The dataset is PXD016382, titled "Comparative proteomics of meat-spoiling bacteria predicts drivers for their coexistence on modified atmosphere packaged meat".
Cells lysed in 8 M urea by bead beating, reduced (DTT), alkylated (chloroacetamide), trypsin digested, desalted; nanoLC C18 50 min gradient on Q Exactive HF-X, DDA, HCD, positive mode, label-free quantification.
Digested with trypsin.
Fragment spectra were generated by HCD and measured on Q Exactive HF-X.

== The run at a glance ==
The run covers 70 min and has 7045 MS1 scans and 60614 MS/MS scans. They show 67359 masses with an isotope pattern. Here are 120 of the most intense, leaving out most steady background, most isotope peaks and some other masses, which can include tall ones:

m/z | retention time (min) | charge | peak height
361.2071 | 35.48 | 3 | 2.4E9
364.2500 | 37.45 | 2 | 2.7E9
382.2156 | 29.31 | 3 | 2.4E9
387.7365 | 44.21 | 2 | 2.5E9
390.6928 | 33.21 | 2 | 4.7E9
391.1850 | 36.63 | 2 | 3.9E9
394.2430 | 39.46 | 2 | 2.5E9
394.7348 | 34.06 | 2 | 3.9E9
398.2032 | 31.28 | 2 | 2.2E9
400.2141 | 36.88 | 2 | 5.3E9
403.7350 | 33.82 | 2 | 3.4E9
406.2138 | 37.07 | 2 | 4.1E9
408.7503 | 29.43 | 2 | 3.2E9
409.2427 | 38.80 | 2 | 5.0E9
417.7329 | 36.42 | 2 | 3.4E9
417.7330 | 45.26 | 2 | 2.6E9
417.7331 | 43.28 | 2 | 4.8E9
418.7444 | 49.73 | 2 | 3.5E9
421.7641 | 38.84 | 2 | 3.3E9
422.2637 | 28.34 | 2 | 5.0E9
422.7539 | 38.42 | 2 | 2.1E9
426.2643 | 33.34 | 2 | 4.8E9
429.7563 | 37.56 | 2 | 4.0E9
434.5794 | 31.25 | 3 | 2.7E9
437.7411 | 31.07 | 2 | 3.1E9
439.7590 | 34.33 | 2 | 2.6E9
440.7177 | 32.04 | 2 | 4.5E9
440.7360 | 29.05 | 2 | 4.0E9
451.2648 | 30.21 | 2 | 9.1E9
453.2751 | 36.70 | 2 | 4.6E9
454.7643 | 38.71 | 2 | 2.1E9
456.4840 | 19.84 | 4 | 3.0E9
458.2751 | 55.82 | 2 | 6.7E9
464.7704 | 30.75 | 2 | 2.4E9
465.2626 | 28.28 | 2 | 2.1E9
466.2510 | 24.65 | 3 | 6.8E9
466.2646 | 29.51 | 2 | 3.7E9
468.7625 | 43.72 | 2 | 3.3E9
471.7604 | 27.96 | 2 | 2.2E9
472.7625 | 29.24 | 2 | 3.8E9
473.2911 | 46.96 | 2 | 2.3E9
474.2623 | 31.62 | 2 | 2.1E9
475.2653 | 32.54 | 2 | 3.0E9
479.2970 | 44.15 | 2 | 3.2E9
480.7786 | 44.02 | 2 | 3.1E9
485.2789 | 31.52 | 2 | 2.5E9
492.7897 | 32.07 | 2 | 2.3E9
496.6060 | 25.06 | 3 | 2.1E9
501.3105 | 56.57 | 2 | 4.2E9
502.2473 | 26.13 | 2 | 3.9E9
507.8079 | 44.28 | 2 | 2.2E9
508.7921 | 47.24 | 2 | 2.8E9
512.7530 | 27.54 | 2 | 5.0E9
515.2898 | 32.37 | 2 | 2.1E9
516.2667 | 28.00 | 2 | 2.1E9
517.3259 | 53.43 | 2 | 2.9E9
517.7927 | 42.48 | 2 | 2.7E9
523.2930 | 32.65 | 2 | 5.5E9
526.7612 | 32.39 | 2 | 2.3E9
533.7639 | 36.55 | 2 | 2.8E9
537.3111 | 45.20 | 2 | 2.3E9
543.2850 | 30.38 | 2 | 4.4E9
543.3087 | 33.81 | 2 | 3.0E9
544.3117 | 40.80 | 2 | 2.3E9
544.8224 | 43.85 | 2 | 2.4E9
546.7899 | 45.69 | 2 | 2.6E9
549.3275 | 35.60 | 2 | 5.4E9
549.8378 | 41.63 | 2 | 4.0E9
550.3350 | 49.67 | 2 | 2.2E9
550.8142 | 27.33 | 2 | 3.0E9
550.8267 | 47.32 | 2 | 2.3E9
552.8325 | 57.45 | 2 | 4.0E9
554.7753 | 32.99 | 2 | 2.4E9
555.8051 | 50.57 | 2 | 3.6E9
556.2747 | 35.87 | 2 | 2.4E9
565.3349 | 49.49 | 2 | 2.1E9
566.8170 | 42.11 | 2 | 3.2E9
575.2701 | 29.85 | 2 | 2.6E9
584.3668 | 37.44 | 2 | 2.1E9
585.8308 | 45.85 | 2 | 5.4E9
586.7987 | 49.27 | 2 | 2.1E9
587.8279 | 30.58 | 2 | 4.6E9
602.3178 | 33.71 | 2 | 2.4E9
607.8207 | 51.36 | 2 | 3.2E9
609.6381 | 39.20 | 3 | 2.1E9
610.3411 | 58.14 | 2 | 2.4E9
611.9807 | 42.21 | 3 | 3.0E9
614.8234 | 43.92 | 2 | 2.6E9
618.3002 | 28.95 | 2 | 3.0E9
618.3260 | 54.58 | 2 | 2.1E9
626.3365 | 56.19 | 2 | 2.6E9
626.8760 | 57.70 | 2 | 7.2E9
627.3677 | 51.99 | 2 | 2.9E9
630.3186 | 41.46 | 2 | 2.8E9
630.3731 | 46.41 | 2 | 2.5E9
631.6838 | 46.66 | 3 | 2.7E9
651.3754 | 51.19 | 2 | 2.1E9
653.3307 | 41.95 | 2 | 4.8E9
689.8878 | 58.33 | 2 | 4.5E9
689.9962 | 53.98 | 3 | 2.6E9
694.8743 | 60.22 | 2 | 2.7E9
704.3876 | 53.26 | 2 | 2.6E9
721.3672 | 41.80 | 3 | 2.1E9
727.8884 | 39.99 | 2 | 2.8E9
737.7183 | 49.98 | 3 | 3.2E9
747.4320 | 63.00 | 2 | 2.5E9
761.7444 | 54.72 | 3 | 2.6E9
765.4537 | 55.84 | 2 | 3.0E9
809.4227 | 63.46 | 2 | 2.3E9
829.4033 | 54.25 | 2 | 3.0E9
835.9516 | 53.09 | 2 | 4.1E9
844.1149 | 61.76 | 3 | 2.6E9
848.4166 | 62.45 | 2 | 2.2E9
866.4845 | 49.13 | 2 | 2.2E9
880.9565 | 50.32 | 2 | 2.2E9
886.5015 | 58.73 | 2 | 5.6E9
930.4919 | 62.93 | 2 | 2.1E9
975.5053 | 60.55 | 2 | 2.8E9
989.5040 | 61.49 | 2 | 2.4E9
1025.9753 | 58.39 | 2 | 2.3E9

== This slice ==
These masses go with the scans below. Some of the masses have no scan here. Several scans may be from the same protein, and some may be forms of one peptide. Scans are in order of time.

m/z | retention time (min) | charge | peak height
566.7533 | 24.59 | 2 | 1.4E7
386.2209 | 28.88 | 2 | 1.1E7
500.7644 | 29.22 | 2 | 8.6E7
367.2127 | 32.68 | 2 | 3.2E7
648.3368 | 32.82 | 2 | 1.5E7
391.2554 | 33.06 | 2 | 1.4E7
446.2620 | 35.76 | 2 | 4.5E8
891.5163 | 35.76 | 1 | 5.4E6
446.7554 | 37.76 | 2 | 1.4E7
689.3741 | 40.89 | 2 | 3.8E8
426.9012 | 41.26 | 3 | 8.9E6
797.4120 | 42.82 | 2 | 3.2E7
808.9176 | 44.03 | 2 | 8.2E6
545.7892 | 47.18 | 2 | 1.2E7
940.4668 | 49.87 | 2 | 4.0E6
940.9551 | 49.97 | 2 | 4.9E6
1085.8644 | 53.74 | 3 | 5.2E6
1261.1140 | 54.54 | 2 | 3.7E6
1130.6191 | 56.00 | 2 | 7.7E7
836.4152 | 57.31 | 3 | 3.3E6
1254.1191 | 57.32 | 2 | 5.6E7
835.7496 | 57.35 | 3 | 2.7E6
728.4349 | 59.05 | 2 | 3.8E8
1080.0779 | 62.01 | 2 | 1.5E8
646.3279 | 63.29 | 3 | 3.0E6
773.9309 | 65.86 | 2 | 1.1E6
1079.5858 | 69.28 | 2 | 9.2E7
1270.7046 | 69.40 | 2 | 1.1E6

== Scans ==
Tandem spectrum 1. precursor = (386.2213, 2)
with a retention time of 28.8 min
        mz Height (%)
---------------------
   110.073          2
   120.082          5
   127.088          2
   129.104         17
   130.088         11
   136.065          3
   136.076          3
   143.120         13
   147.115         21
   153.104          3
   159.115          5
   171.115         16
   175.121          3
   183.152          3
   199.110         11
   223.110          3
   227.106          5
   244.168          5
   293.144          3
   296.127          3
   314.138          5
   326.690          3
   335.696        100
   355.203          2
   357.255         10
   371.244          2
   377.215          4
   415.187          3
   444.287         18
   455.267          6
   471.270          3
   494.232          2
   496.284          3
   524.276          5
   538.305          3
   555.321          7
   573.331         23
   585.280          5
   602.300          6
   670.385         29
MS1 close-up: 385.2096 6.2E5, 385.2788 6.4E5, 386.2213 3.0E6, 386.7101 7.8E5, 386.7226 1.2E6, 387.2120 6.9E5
Matched peaks: 147.115 = y1; 357.255 = y3; 444.287 = y4; 573.331 = y5; 670.385 = y6; 335.696 = y6++; 199.110 = b2; 415.187 = b4; 129.104 = y1-H2O; 130.088 = y1-NH3; 555.321 = y5-H2O; 326.690 = y6-H2O++; 494.232 = b5-H2O; 171.115 = a2; 377.215 = precursor-H2O++; 227.106 = internal-PE; 296.127 = internal-PES-H2O; 314.138 = internal-PES; 524.276 = internal-PESPI
Shortlist:
  TPESPIK, almost certain

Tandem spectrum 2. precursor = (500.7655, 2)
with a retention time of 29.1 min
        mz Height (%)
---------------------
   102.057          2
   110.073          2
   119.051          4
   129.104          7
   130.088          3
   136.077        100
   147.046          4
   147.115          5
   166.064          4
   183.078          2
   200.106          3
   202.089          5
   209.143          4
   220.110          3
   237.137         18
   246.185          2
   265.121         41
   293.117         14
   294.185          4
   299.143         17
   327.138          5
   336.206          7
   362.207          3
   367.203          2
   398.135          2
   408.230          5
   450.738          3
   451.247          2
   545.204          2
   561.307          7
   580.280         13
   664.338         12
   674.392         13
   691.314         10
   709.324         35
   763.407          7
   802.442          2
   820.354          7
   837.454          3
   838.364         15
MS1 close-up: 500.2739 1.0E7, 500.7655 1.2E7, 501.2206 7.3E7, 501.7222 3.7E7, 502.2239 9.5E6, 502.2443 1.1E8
Matched peaks: 147.115 = y1; 362.207 = y3; 561.307 = y5; 674.392 = y6; 837.454 = y7; 327.138 = b2; 129.104 = y1-H2O; 130.088 = y1-NH3; 709.324 = b6-NH3; 299.143 = a2; 200.106 = internal-AQ; 136.077 = imm(Y)
Shortlist:
  YYIAQSQK, almost certain
Apparently also in the isolation window: VHVPAEGYK (2+, m/z 500.28): 237.137 = b2; 336.206 = b3; 367.203 = y3; 664.338 = y6; 763.407 = y7

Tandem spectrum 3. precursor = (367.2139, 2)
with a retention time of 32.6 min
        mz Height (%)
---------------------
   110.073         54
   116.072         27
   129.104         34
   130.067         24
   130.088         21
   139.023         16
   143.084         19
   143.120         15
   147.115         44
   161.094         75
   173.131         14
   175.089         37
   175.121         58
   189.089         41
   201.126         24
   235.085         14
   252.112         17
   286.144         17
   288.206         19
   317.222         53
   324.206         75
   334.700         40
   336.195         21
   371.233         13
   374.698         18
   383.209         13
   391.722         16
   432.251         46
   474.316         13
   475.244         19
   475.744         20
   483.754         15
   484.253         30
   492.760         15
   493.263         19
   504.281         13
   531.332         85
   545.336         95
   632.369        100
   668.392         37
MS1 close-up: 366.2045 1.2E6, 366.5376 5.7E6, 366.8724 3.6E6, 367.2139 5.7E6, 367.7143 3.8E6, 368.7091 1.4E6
Matched peaks: 147.115 = y1; 317.222 = y3; 432.251 = y4; 545.336 = y5; 632.369 = y6; 189.089 = b2; 129.104 = y1-H2O; 130.088 = y1-NH3; 161.094 = a2; 286.144 = internal-LN[+0.9840]G
Shortlist:
  TSLN[+0.9840]GIK, almost certain

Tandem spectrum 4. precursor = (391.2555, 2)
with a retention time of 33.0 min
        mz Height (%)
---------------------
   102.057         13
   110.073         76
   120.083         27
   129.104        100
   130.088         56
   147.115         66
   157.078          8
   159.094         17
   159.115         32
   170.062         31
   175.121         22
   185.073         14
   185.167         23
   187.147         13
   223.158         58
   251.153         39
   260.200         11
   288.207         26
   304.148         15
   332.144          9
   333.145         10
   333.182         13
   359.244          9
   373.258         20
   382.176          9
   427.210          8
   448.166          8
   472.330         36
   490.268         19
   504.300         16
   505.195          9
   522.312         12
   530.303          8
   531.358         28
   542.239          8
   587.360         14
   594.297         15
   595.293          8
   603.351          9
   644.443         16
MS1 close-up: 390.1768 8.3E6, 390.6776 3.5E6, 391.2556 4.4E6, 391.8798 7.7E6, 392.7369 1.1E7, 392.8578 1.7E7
Matched peaks: 147.115 = y1; 260.200 = y2; 531.358 = y5; 644.443 = y6; 251.153 = b2; 522.312 = b5; 129.104 = y1-H2O; 130.088 = y1-NH3; 504.300 = b5-H2O; 223.158 = a2; 110.073 = imm(H)
Shortlist:
  HILGTLK, almost certain

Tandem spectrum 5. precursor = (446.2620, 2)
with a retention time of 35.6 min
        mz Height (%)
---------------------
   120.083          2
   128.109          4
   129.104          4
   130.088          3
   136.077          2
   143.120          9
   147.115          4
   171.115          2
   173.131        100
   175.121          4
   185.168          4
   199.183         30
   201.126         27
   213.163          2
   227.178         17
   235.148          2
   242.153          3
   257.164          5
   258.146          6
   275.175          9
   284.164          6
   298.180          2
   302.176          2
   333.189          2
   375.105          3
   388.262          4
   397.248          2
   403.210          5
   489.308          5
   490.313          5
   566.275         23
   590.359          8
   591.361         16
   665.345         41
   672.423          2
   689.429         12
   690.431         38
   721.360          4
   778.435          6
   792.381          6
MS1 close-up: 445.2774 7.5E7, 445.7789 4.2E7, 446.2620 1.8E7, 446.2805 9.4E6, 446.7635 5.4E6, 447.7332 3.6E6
Matched peaks: 175.121 = y1; 403.210 = y3; 566.275 = y4; 665.345 = y5; 778.435 = y6; 227.178 = b2; 489.308 = b4; 199.183 = a2; 136.077 = imm(Y)
Shortlist:
  LLVYNNR, almost certain

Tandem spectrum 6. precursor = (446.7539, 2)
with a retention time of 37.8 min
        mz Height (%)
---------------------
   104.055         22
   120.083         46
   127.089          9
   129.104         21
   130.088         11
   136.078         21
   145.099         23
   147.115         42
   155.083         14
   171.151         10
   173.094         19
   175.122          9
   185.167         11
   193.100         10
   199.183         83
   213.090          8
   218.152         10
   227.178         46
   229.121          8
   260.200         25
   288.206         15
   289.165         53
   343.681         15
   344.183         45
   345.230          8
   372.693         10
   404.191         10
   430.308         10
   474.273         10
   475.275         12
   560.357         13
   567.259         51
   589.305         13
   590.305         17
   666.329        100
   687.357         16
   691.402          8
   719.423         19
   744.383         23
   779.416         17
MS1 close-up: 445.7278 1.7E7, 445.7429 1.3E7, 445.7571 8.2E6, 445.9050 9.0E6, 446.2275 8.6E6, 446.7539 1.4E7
Against scan 5, this peptide measures about 0.98 Da heavier. Shared peaks include that scan's b2 and y1. Moved by the same mass: that scan's y3 to 404.191, y4 to 567.259, y5 to 666.329, y6 to 779.416.
Matched peaks: 175.122 = y1; 289.165 = y2; 404.191 = y3; 567.259 = y4; 666.329 = y5; 779.416 = y6; 227.178 = b2; 199.183 = a2; 136.078 = imm(Y)
Shortlist:
  LLVYN[+0.9840]NR, almost certain

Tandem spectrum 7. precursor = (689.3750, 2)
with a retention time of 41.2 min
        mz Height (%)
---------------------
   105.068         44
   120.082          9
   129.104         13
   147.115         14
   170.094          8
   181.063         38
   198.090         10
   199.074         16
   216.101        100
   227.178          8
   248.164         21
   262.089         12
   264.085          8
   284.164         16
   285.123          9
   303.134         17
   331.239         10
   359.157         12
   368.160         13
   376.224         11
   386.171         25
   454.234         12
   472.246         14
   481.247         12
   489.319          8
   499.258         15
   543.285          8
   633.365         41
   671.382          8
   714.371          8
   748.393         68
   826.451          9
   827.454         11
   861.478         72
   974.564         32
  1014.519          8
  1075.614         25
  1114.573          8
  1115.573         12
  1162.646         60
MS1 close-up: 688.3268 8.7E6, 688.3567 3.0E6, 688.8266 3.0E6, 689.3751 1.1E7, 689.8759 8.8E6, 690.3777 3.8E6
Matched peaks: 147.115 = y1; 248.164 = y2; 376.224 = y3; 633.365 = y6; 748.393 = y7; 861.478 = y8; 974.564 = y9; 1075.614 = y10; 1162.646 = y11; 216.101 = b2; 303.134 = b3; 129.104 = y1-H2O; 198.090 = b2-H2O; 199.074 = b2-NH3; 285.123 = b3-H2O; 386.171 = b4-H2O; 499.258 = b5-H2O; 227.178 = internal-LI
Shortlist:
  SQSTLIDGSLQTK, almost certain

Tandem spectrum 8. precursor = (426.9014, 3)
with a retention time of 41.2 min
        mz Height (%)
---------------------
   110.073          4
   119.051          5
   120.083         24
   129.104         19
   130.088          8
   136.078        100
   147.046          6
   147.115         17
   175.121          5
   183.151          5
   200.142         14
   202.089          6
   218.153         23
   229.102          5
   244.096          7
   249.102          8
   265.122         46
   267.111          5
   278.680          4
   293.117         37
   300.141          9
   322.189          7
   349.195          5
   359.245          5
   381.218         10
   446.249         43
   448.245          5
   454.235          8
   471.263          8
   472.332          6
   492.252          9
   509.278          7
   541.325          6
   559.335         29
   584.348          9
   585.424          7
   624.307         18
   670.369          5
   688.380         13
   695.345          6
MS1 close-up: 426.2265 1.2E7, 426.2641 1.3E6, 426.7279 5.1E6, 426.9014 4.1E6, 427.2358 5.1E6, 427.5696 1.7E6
Matched peaks: 147.115 = y1; 218.153 = y2; 381.218 = y3; 509.278 = y4; 624.307 = y5; 695.345 = y6; 471.263 = b4; 584.348 = b5; 129.104 = y1-H2O; 130.088 = y1-NH3; 492.252 = y4-NH3; 454.235 = b4-NH3; 200.142 = a2; 244.096 = internal-DQ; 136.078 = imm(Y)
Shortlist:
  NLKDIADQYAK, almost certain
Apparently also in the isolation window: YELPMAK (2+, m/z 426.23): 293.117 = b2; 349.195 = y3; 446.249 = y4; 559.335 = y5; 688.380 = y6

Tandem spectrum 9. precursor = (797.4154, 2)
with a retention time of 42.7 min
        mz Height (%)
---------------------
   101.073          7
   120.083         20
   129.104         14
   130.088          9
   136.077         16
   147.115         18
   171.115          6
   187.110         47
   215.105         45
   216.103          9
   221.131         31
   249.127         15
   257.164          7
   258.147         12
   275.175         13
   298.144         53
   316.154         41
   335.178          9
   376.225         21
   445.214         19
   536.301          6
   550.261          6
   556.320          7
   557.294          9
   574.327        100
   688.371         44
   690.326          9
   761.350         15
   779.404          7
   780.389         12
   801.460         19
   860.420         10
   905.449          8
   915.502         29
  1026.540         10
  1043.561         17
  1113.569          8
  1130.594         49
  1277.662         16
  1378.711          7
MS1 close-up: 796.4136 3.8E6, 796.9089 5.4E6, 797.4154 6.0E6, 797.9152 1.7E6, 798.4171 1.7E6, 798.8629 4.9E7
Matched peaks: 147.115 = y1; 275.175 = y2; 376.225 = y3; 574.327 = y5; 688.371 = y6; 801.460 = y7; 915.502 = y8; 1043.561 = y9; 1130.594 = y10; 1277.662 = y11; 1378.711 = y12; 215.105 = b2; 316.154 = b3; 550.261 = b5; 905.449 = b8; 129.104 = y1-H2O; 130.088 = y1-NH3; 257.164 = y2-H2O; 258.147 = y2-NH3; 556.320 = y5-H2O; 1026.540 = y9-NH3; 1113.569 = y10-NH3; 298.144 = b3-H2O; 445.214 = b4-H2O; 187.110 = a2; 221.131 = internal-TF-CO; 249.127 = internal-TF; 101.073 = imm(Q); 120.083 = imm(F)
Shortlist:
  DVTFSQNLNPTTQK picked at isotope +1, almost certain

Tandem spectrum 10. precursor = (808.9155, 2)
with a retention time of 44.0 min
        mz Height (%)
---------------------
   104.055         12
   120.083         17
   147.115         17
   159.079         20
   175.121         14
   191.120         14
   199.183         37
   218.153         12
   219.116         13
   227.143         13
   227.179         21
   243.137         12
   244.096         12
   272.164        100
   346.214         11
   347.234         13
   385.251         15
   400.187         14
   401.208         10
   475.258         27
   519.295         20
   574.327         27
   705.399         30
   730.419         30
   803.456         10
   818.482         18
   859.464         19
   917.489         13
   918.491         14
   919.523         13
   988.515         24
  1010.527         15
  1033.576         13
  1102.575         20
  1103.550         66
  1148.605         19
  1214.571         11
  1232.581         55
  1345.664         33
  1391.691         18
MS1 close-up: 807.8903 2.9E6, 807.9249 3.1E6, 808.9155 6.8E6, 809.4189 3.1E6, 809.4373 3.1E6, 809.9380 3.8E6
Matched peaks: 147.115 = y1; 218.153 = y2; 346.214 = y3; 475.258 = y4; 574.327 = y5; 730.419 = y7; 859.464 = y8; 988.515 = y9; 1232.581 = y11; 1345.664 = y12; 159.079 = b2; 272.164 = b3; 385.251 = b4; 1214.571 = y11-H2O; 199.183 = internal-II-CO; 227.179 = internal-II; 243.137 = internal-IE
Shortlist:
  SAIIEDEEGVVEQAK, almost certain

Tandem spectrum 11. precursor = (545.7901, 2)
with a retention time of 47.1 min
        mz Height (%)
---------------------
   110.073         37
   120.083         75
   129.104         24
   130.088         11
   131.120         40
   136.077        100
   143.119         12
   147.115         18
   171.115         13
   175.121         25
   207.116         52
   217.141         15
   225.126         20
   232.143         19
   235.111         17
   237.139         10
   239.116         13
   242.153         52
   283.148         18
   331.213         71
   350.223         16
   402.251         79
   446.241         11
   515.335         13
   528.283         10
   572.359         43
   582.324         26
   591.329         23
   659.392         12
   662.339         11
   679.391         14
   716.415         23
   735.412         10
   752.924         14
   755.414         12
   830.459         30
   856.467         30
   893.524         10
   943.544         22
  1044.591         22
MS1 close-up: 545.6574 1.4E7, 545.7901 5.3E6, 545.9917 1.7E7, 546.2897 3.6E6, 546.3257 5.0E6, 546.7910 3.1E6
Matched peaks: 147.115 = y1; 755.414 = y6; 856.467 = y7; 235.111 = b2; 129.104 = y1-H2O; 130.088 = y1-NH3; 207.116 = a2; 120.083 = imm(F); 136.077 = imm(Y)
Shortlist:
  AYTFNAYLK, highly likely

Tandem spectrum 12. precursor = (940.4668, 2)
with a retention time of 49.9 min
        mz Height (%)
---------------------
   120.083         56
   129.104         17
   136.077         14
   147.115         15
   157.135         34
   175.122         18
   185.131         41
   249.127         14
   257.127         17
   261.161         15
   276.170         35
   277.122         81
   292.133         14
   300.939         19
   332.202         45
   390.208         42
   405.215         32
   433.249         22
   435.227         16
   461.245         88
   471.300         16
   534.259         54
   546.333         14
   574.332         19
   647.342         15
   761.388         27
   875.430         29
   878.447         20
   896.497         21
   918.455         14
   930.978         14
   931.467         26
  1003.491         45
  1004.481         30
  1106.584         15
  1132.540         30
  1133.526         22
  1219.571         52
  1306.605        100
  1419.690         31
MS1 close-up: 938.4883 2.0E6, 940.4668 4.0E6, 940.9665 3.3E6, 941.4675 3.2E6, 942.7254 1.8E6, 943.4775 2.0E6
Matched peaks: 175.122 = y1; 276.170 = y2; 405.215 = y3; 534.259 = y4; 647.342 = y5; 761.388 = y6; 875.430 = y7; 1003.491 = y8; 1132.540 = y9; 1219.571 = y10; 1306.605 = y11; 1419.690 = y12; 185.131 = b2; 332.202 = b3; 461.245 = b4; 574.332 = b5; 157.135 = a2; 433.249 = a4; 546.333 = a5; 931.467 = precursor-H2O++; 249.127 = internal-FE-CO; 261.161 = internal-IF; 277.122 = internal-FE; 390.208 = internal-IFE; 120.083 = imm(F)
Shortlist:
  AIFELSSEQNNIEETR, almost certain

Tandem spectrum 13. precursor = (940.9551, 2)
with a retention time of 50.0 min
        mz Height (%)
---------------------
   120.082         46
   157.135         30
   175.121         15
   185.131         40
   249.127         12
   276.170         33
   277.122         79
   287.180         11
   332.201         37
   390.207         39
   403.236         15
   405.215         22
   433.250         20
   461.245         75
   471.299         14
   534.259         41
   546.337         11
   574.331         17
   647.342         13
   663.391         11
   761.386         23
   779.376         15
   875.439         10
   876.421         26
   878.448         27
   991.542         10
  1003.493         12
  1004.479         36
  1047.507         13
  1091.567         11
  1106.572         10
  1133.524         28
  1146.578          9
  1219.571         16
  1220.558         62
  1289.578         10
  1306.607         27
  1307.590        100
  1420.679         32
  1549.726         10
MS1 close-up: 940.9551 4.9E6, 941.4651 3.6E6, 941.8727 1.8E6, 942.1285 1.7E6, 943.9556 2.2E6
Relative to scan 12, the neutral mass is about 0.98 Da heavier. Shared peaks include that scan's b4, b5, y1, y2, y3, y4, y5 and y6. Shifted by that mass: scan 12's y7 to 876.421, y8 to 1004.479, y9 to 1133.524, y10 to 1220.558, y11 to 1307.590.
Matched peaks: 175.121 = y1; 276.170 = y2; 405.215 = y3; 534.259 = y4; 647.342 = y5; 761.386 = y6; 876.421 = y7; 1004.479 = y8; 1133.524 = y9; 1220.558 = y10; 1307.590 = y11; 1420.679 = y12; 1549.726 = y13; 185.131 = b2; 332.201 = b3; 461.245 = b4; 574.331 = b5; 1289.578 = y11-H2O; 157.135 = a2; 433.250 = a4; 546.337 = a5; 249.127 = internal-FE-CO; 277.122 = internal-FE; 390.207 = internal-IFE; 120.082 = imm(F)
Shortlist:
  AIFELSSEQN[+0.9840]NIEETR, highly likely

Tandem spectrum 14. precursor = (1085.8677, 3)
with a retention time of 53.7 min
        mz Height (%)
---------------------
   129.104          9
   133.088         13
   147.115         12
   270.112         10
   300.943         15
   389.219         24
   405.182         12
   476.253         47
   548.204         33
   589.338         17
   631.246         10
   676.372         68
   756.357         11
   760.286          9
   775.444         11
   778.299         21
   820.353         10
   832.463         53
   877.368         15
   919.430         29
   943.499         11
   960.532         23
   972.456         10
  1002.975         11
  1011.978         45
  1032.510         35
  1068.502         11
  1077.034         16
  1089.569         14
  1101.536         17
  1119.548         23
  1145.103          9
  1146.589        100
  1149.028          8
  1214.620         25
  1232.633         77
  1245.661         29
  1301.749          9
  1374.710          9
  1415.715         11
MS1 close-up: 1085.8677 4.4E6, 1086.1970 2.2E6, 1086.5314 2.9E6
Matched peaks: 147.115 = y1; 389.219 = y4; 476.253 = y5; 589.338 = y6; 676.372 = y7; 775.444 = y8; 832.463 = y9; 960.532 = y10; 1089.569 = y11; 1146.589 = y12; 1245.661 = y13; 1374.710 = y14; 1011.978 = y20++; 820.353 = b7; 919.430 = b8; 1032.510 = b9; 1119.548 = b10; 1232.633 = b11; 129.104 = y1-H2O; 943.499 = y10-NH3; 1002.975 = y20-H2O++; 1101.536 = b10-H2O; 1214.620 = b11-H2O; 270.112 = internal-PDG; 548.204 = internal-PDGYD
Shortlist:
  KADFNEDVLSLPDGYDTEVGEQGVSLSGGQK picked at isotope +1, almost certain

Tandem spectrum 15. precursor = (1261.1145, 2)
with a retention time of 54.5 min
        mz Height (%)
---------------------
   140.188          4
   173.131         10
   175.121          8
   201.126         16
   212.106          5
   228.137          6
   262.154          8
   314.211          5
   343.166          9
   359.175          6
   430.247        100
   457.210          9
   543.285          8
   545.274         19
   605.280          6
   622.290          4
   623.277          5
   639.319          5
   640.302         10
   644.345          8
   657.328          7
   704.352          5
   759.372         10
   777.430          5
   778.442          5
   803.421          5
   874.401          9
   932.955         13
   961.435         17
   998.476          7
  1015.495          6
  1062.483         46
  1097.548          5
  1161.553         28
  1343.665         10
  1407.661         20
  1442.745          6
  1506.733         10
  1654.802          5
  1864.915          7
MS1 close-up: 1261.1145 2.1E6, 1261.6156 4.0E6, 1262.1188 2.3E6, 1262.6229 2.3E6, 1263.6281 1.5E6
Matched peaks: 175.121 = y1; 262.154 = y2; 430.247 = y4; 545.274 = y5; 644.345 = y6; 759.372 = y7; 874.401 = y8; 961.435 = y9; 1062.483 = y10; 1161.553 = y11; 1407.661 = y13; 1506.733 = y14; 1864.915 = y17; 932.955 = y17++; 201.126 = b2; 314.211 = b3; 543.285 = b5; 657.328 = b6; 1015.495 = b9; 1343.665 = y13-CH4SO; 639.319 = b6-H2O; 640.302 = b6-NH3; 998.476 = b9-NH3; 1097.548 = b10-NH3; 173.131 = a2; 212.106 = internal-NP; 228.137 = internal-LN; 343.166 = internal-LND; 359.175 = internal-PNF; 457.210 = internal-LNDN; 605.280 = internal-PNFVM[+15.9949]; 704.352 = internal-PNFVM[+15.9949]V
Shortlist:
  TVLNDNPNFVM[+15.9949]VVTSDDVDPASR, almost certain

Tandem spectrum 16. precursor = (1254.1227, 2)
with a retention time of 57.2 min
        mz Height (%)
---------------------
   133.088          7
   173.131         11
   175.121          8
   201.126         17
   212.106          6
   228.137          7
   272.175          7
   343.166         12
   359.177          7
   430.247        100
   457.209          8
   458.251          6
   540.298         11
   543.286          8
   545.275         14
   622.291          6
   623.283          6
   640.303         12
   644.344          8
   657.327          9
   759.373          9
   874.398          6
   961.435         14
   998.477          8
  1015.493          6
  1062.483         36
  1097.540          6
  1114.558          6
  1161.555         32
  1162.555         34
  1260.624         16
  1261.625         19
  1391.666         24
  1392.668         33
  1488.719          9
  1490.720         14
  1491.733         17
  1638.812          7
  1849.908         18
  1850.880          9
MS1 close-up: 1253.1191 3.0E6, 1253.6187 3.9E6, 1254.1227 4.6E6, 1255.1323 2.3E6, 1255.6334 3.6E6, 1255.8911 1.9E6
Matched peaks: 175.121 = y1; 430.247 = y4; 545.275 = y5; 644.344 = y6; 759.373 = y7; 874.398 = y8; 961.435 = y9; 1062.483 = y10; 1161.555 = y11; 1260.624 = y12; 1391.666 = y13; 201.126 = b2; 543.286 = b5; 657.327 = b6; 1015.493 = b9; 1114.558 = b10; 640.303 = b6-NH3; 998.477 = b9-NH3; 1097.540 = b10-NH3; 173.131 = a2; 212.106 = internal-NP; 228.137 = internal-LN; 343.166 = internal-LND; 359.177 = internal-PNF; 457.209 = internal-LNDN; 1162.555 = y11 isotope; 1261.625 = y12 isotope; 1392.668 = y13 isotope
Shortlist:
  TVLNDNPNFVMVVTSDDVDPASR picked at isotope +2, almost certain

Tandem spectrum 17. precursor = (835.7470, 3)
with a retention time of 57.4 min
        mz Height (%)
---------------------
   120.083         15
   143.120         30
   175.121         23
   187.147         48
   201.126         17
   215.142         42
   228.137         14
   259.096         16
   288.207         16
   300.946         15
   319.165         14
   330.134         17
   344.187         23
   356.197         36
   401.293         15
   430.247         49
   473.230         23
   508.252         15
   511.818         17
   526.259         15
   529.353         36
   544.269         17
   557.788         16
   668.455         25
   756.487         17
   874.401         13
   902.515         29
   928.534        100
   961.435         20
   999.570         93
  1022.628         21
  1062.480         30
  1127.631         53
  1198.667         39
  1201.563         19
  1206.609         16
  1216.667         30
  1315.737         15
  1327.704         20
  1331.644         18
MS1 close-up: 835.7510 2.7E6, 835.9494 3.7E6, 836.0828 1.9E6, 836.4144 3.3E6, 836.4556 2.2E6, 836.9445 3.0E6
Compared with scan 15, the neutral mass is about 16.00 Da lighter. Shared peaks include scan 15's b2, y1, y4, y8, y9 and y10.
Matched peaks: 175.121 = y1; 430.247 = y4; 874.401 = y8; 961.435 = y9; 1062.480 = y10; 201.126 = b2; 526.259 = b5-NH3; 120.083 = imm(F)
Shortlist:
  TVLNDNPNFVMVVTSDDVDPASR, highly likely
Apparently also in the isolation window: TLEEAQAGDNIGALLR (2+, m/z 835.95): 215.142 = b2; 288.207 = y2; 344.187 = b3; 401.293 = y3; 473.230 = b4; 529.353 = y5; 544.269 = b5; 756.487 = y7; 928.534 = y9; 999.570 = y10; 1127.631 = y11; 1198.667 = y12

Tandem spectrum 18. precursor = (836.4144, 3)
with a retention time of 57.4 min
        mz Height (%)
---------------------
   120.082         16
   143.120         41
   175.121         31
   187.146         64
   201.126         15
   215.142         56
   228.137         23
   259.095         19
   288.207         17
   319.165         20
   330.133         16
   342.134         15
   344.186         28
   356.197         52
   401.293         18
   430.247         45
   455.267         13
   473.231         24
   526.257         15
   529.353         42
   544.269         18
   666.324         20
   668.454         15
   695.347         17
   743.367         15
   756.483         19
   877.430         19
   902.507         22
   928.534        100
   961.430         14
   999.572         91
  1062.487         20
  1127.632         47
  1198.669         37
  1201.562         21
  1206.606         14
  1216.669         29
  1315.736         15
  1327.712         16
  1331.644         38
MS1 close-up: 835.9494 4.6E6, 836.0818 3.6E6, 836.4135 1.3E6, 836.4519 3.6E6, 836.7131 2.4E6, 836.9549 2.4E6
Matched peaks: 175.121 = y1; 430.247 = y4; 961.430 = y9; 1062.487 = y10; 201.126 = b2; 544.269 = b5; 526.257 = b5-H2O; 120.082 = imm(F)
Shortlist:
  TVLN[+0.9840]DNPNFVMVVTSDDVDPASR picked at isotope +1, about even
  TVLNDNPNFVMVVTSDDVDPASR picked at isotope +2, less likely
A deamidated peptide is hard to tell from a heavier isotope of the unmodified one.

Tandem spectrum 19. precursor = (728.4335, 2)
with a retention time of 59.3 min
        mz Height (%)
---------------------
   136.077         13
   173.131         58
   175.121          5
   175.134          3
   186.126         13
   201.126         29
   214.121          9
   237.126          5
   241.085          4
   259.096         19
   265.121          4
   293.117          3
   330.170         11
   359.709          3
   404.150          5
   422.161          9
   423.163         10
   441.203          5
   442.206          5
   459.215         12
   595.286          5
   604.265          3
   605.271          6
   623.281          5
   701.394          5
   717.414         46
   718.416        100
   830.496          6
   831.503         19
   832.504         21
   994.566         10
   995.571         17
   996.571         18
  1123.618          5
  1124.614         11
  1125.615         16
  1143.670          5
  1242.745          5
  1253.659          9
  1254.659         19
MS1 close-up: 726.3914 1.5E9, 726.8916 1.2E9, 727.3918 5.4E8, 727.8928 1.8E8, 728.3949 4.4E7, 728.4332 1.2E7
Matched peaks: 1143.670 = y11; 1242.745 = y12; 214.121 = b2; 186.126 = a2
Shortlist:
  NVVDESILGGVILK, about even

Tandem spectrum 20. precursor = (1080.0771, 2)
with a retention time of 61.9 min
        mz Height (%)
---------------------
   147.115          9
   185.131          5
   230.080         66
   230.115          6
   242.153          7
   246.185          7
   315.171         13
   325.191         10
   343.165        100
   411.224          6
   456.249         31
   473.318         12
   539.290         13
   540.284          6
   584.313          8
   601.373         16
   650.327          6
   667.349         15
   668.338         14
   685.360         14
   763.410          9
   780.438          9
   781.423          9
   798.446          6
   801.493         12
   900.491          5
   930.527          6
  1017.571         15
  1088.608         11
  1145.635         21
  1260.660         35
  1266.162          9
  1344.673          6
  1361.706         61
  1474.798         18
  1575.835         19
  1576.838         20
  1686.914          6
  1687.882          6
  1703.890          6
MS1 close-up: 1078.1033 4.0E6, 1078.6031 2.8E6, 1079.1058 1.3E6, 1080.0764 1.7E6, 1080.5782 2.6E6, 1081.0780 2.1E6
Matched peaks: 147.115 = y1; 246.185 = y2; 473.318 = y4; 601.373 = y5; 801.493 = y7; 930.527 = y8; 1017.571 = y9; 1088.608 = y10; 1145.635 = y11; 1260.660 = y12; 1361.706 = y13; 1474.798 = y14; 1575.835 = y15; 1703.890 = y16; 230.080 = b2; 343.165 = b3; 456.249 = b4; 584.313 = b5; 685.360 = b6; 798.446 = b7; 1344.673 = y13-NH3; 900.491 = y17-NH3++; 667.349 = b6-H2O; 668.338 = b6-NH3; 780.438 = b7-H2O; 781.423 = b7-NH3; 315.171 = a3; 230.115 = internal-QT; 242.153 = internal-LQ; 1576.838 = y15 isotope
Shortlist:
  DNLLQTLTN[+0.9840]GASESIQNLVK, almost certain

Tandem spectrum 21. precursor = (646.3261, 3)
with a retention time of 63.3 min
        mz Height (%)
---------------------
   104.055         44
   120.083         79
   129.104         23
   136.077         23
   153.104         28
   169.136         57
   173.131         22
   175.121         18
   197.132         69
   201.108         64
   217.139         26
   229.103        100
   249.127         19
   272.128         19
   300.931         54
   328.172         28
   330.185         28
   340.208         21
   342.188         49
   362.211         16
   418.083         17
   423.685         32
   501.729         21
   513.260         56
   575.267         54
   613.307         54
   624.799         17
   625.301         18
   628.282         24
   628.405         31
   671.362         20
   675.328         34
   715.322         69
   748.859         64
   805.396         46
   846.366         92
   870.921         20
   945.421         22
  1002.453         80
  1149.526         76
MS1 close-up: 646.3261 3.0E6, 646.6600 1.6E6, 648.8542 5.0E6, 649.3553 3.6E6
Matched peaks: 175.121 = y1; 513.260 = y4; 628.282 = y5; 715.322 = y6; 846.366 = y7; 423.685 = y7++; 945.421 = y8; 1002.453 = y9; 501.729 = y9++; 1149.526 = y10; 575.267 = y10++; 624.799 = y11++; 675.328 = y12++; 748.859 = y13++; 805.396 = y14++; 870.921 = y15++; 613.307 = y16+++; 197.132 = b2; 328.172 = b3; 671.362 = b6-H2O; 169.136 = a2; 201.108 = internal-PM-CO; 229.103 = internal-PM; 249.127 = internal-FT; 342.188 = internal-PMI; 362.211 = internal-IFT; 104.055 = imm(M); 120.083 = imm(F); 625.301 = y11++ isotope
Shortlist:
  VPMIFTVFGVMSDHNSR, almost certain

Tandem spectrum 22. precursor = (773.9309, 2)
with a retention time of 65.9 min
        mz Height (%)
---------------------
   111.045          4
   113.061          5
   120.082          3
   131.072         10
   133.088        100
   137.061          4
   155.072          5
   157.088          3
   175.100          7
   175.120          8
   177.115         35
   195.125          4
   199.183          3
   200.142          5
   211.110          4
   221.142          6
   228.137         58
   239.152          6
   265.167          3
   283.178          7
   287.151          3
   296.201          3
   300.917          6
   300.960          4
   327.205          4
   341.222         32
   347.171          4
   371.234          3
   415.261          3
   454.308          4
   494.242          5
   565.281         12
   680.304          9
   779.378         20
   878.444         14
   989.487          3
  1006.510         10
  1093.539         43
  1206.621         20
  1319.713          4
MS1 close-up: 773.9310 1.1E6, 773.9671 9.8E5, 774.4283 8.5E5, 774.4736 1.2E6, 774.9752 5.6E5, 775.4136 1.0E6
Matched peaks: 175.120 = y1; 347.171 = y3; 494.242 = y4; 565.281 = y5; 680.304 = y6; 779.378 = y7; 878.444 = y8; 1006.510 = y9; 1093.539 = y10; 1206.621 = y11; 1319.713 = y12; 228.137 = b2; 341.222 = b3; 454.308 = b4; 989.487 = y9-NH3; 211.110 = b2-NH3; 200.142 = a2; 327.205 = internal-QVV; 120.082 = imm(F)
Shortlist:
  LNILSQVVDAFGDR, highly likely

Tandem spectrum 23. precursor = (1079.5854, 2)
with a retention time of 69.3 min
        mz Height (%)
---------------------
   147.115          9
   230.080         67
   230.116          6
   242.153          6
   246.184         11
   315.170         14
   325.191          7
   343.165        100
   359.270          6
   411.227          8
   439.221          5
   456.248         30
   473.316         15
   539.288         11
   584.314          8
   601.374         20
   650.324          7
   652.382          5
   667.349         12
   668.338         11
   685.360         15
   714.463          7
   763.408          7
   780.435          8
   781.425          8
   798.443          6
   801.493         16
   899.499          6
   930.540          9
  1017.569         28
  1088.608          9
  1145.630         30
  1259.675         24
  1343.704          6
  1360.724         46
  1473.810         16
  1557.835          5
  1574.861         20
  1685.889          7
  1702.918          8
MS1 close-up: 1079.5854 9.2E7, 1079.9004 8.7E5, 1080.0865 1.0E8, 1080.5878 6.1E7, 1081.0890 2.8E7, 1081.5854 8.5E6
Against scan 20, this peptide measures about 0.98 Da lighter. Recurring here: scan 20's y2, y4, y5, y7, y8, y9, y10 and y11. Shifted by that mass: scan 20's y12 to 1259.675, y13 to 1360.724, y14 to 1473.810, y15 to 1574.861, y16 to 1702.918.
Matched peaks: 147.115 = y1; 246.184 = y2; 359.270 = y3; 473.316 = y4; 601.374 = y5; 714.463 = y6; 801.493 = y7; 930.540 = y8; 1017.569 = y9; 1088.608 = y10; 1145.630 = y11; 1259.675 = y12; 1360.724 = y13; 1473.810 = y14; 1574.861 = y15; 1702.918 = y16; 230.080 = b2; 343.165 = b3; 456.248 = b4; 584.314 = b5; 685.360 = b6; 798.443 = b7; 899.499 = b8; 1343.704 = y13-NH3; 1557.835 = y15-NH3; 1685.889 = y16-NH3; 439.221 = b4-NH3; 667.349 = b6-H2O; 668.338 = b6-NH3; 780.435 = b7-H2O; 781.425 = b7-NH3; 315.170 = a3; 230.116 = internal-QT; 242.153 = internal-LQ
Shortlist:
  DNLLQTLTNGASESIQNLVK, almost certain

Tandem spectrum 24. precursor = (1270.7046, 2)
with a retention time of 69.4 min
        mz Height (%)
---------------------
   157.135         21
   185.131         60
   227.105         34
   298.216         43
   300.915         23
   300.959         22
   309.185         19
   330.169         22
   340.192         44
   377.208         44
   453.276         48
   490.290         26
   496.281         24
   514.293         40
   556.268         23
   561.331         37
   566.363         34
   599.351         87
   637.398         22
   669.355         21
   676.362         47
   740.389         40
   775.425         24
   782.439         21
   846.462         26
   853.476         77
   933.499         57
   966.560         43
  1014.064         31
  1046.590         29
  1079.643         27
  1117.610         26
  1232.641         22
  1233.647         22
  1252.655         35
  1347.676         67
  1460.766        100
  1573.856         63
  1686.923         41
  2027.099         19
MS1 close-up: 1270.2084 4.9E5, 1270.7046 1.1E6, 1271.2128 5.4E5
Matched peaks: 377.208 = y3; 490.290 = y4; 561.331 = y5; 676.362 = y6; 775.425 = y7; 846.462 = y8; 933.499 = y9; 1046.590 = y10; 1117.610 = y11; 1232.641 = y12; 1347.676 = y13; 1460.766 = y14; 1573.856 = y15; 1686.923 = y16; 185.131 = b2; 298.216 = b3; 514.293 = b5; 740.389 = b7; 853.476 = b8; 966.560 = b9; 1079.643 = b10; 496.281 = b5-H2O; 157.135 = a2; 227.105 = internal-PE; 330.169 = internal-ITD; 340.192 = internal-PEI; 453.276 = internal-PEIL; 566.363 = internal-PEILI; 1233.647 = y12 isotope
Shortlist:
  ALITDPEILILDDALSAVDALTEK picked at isotope +1, almost certain

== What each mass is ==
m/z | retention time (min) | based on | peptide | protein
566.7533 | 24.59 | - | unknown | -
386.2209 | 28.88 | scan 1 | TPESPIK | DUF975 family protein (A0ABP2BBP9)
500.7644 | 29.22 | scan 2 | YYIAQSQK | DUF975 family protein (A0ABP2BBP9)
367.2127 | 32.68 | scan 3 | TSLN[+0.9840]GIK | atpH
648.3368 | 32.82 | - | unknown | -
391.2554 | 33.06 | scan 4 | HILGTLK | ABC transporter, ATP-binding and permease protein (A0A9Q3XU99)
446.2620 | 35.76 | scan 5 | LLVYNNR | atpH
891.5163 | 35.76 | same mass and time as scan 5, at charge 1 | LLVYNNR | atpH
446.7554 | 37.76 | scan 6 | LLVYN[+0.9840]NR | atpH
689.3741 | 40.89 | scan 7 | SQSTLIDGSLQTK | atpH
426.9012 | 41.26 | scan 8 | NLKDIADQYAK | atpH
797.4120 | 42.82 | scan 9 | DVTFSQNLNPTTQK picked at isotope +1 | DUF975 family protein (A0ABP2BBP9)
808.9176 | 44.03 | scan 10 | SAIIEDEEGVVEQAK | ABC transporter, ATP-binding and permease protein (A0A9Q3XU99)
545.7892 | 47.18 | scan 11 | AYTFNAYLK | ABC transporter, ATP-binding and permease protein (A0A9Q3XU99)
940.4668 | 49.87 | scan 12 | AIFELSSEQNNIEETR | atpH
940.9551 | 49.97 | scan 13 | AIFELSSEQN[+0.9840]NIEETR | atpH
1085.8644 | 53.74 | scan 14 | KADFNEDVLSLPDGYDTEVGEQGVSLSGGQK picked at isotope +1 | ABC transporter, ATP-binding and permease protein (A0A9Q3XU99)
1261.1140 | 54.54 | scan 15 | TVLNDNPNFVM[+15.9949]VVTSDDVDPASR | atpH
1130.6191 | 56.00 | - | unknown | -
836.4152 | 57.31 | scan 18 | TVLN[+0.9840]DNPNFVMVVTSDDVDPASR picked at isotope +1 (only a guess) | atpH, if the peptide is right
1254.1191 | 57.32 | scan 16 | TVLNDNPNFVMVVTSDDVDPASR picked at isotope +2 | atpH
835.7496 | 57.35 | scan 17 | TVLNDNPNFVMVVTSDDVDPASR | atpH
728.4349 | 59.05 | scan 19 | NVVDESILGGVILK (uncertain) | atpH, if the peptide is right
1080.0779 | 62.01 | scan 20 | DNLLQTLTN[+0.9840]GASESIQNLVK | atpH
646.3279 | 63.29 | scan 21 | VPMIFTVFGVMSDHNSR | DUF975 family protein (A0ABP2BBP9)
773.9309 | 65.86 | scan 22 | LNILSQVVDAFGDR | atpH
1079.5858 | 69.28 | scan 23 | DNLLQTLTNGASESIQNLVK | atpH
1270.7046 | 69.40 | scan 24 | ALITDPEILILDDALSAVDALTEK picked at isotope +1 | ABC transporter, ATP-binding and permease protein (A0A9Q3XU99)

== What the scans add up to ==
- Scans 1, 2, 9 and 21: 4 peptides of DUF975 family protein (C122C_0051, A0ABP2BBP9). These scans cover residues 28-58, 119-125 and 186-193 of its 253 residues.
- Scans 3, 5, 6, 7, 8, 12, 13, 15, 16, 17, 20, 22 and 23: 8 peptides of ATP synthase subunit delta (atpH, A0A9Q3SV77). These scans cover residues 4-101 and 158-170 of its 180 residues. Scans 18 and 19 may belong here too.
- Scans 4, 10, 11, 14 and 24: 5 peptides of ABC transporter, ATP-binding and permease protein (C122C_1645, A0A9Q3XU99). These scans cover residues 319-333, 405-413, 451-481 and 489-519 of its 592 residues.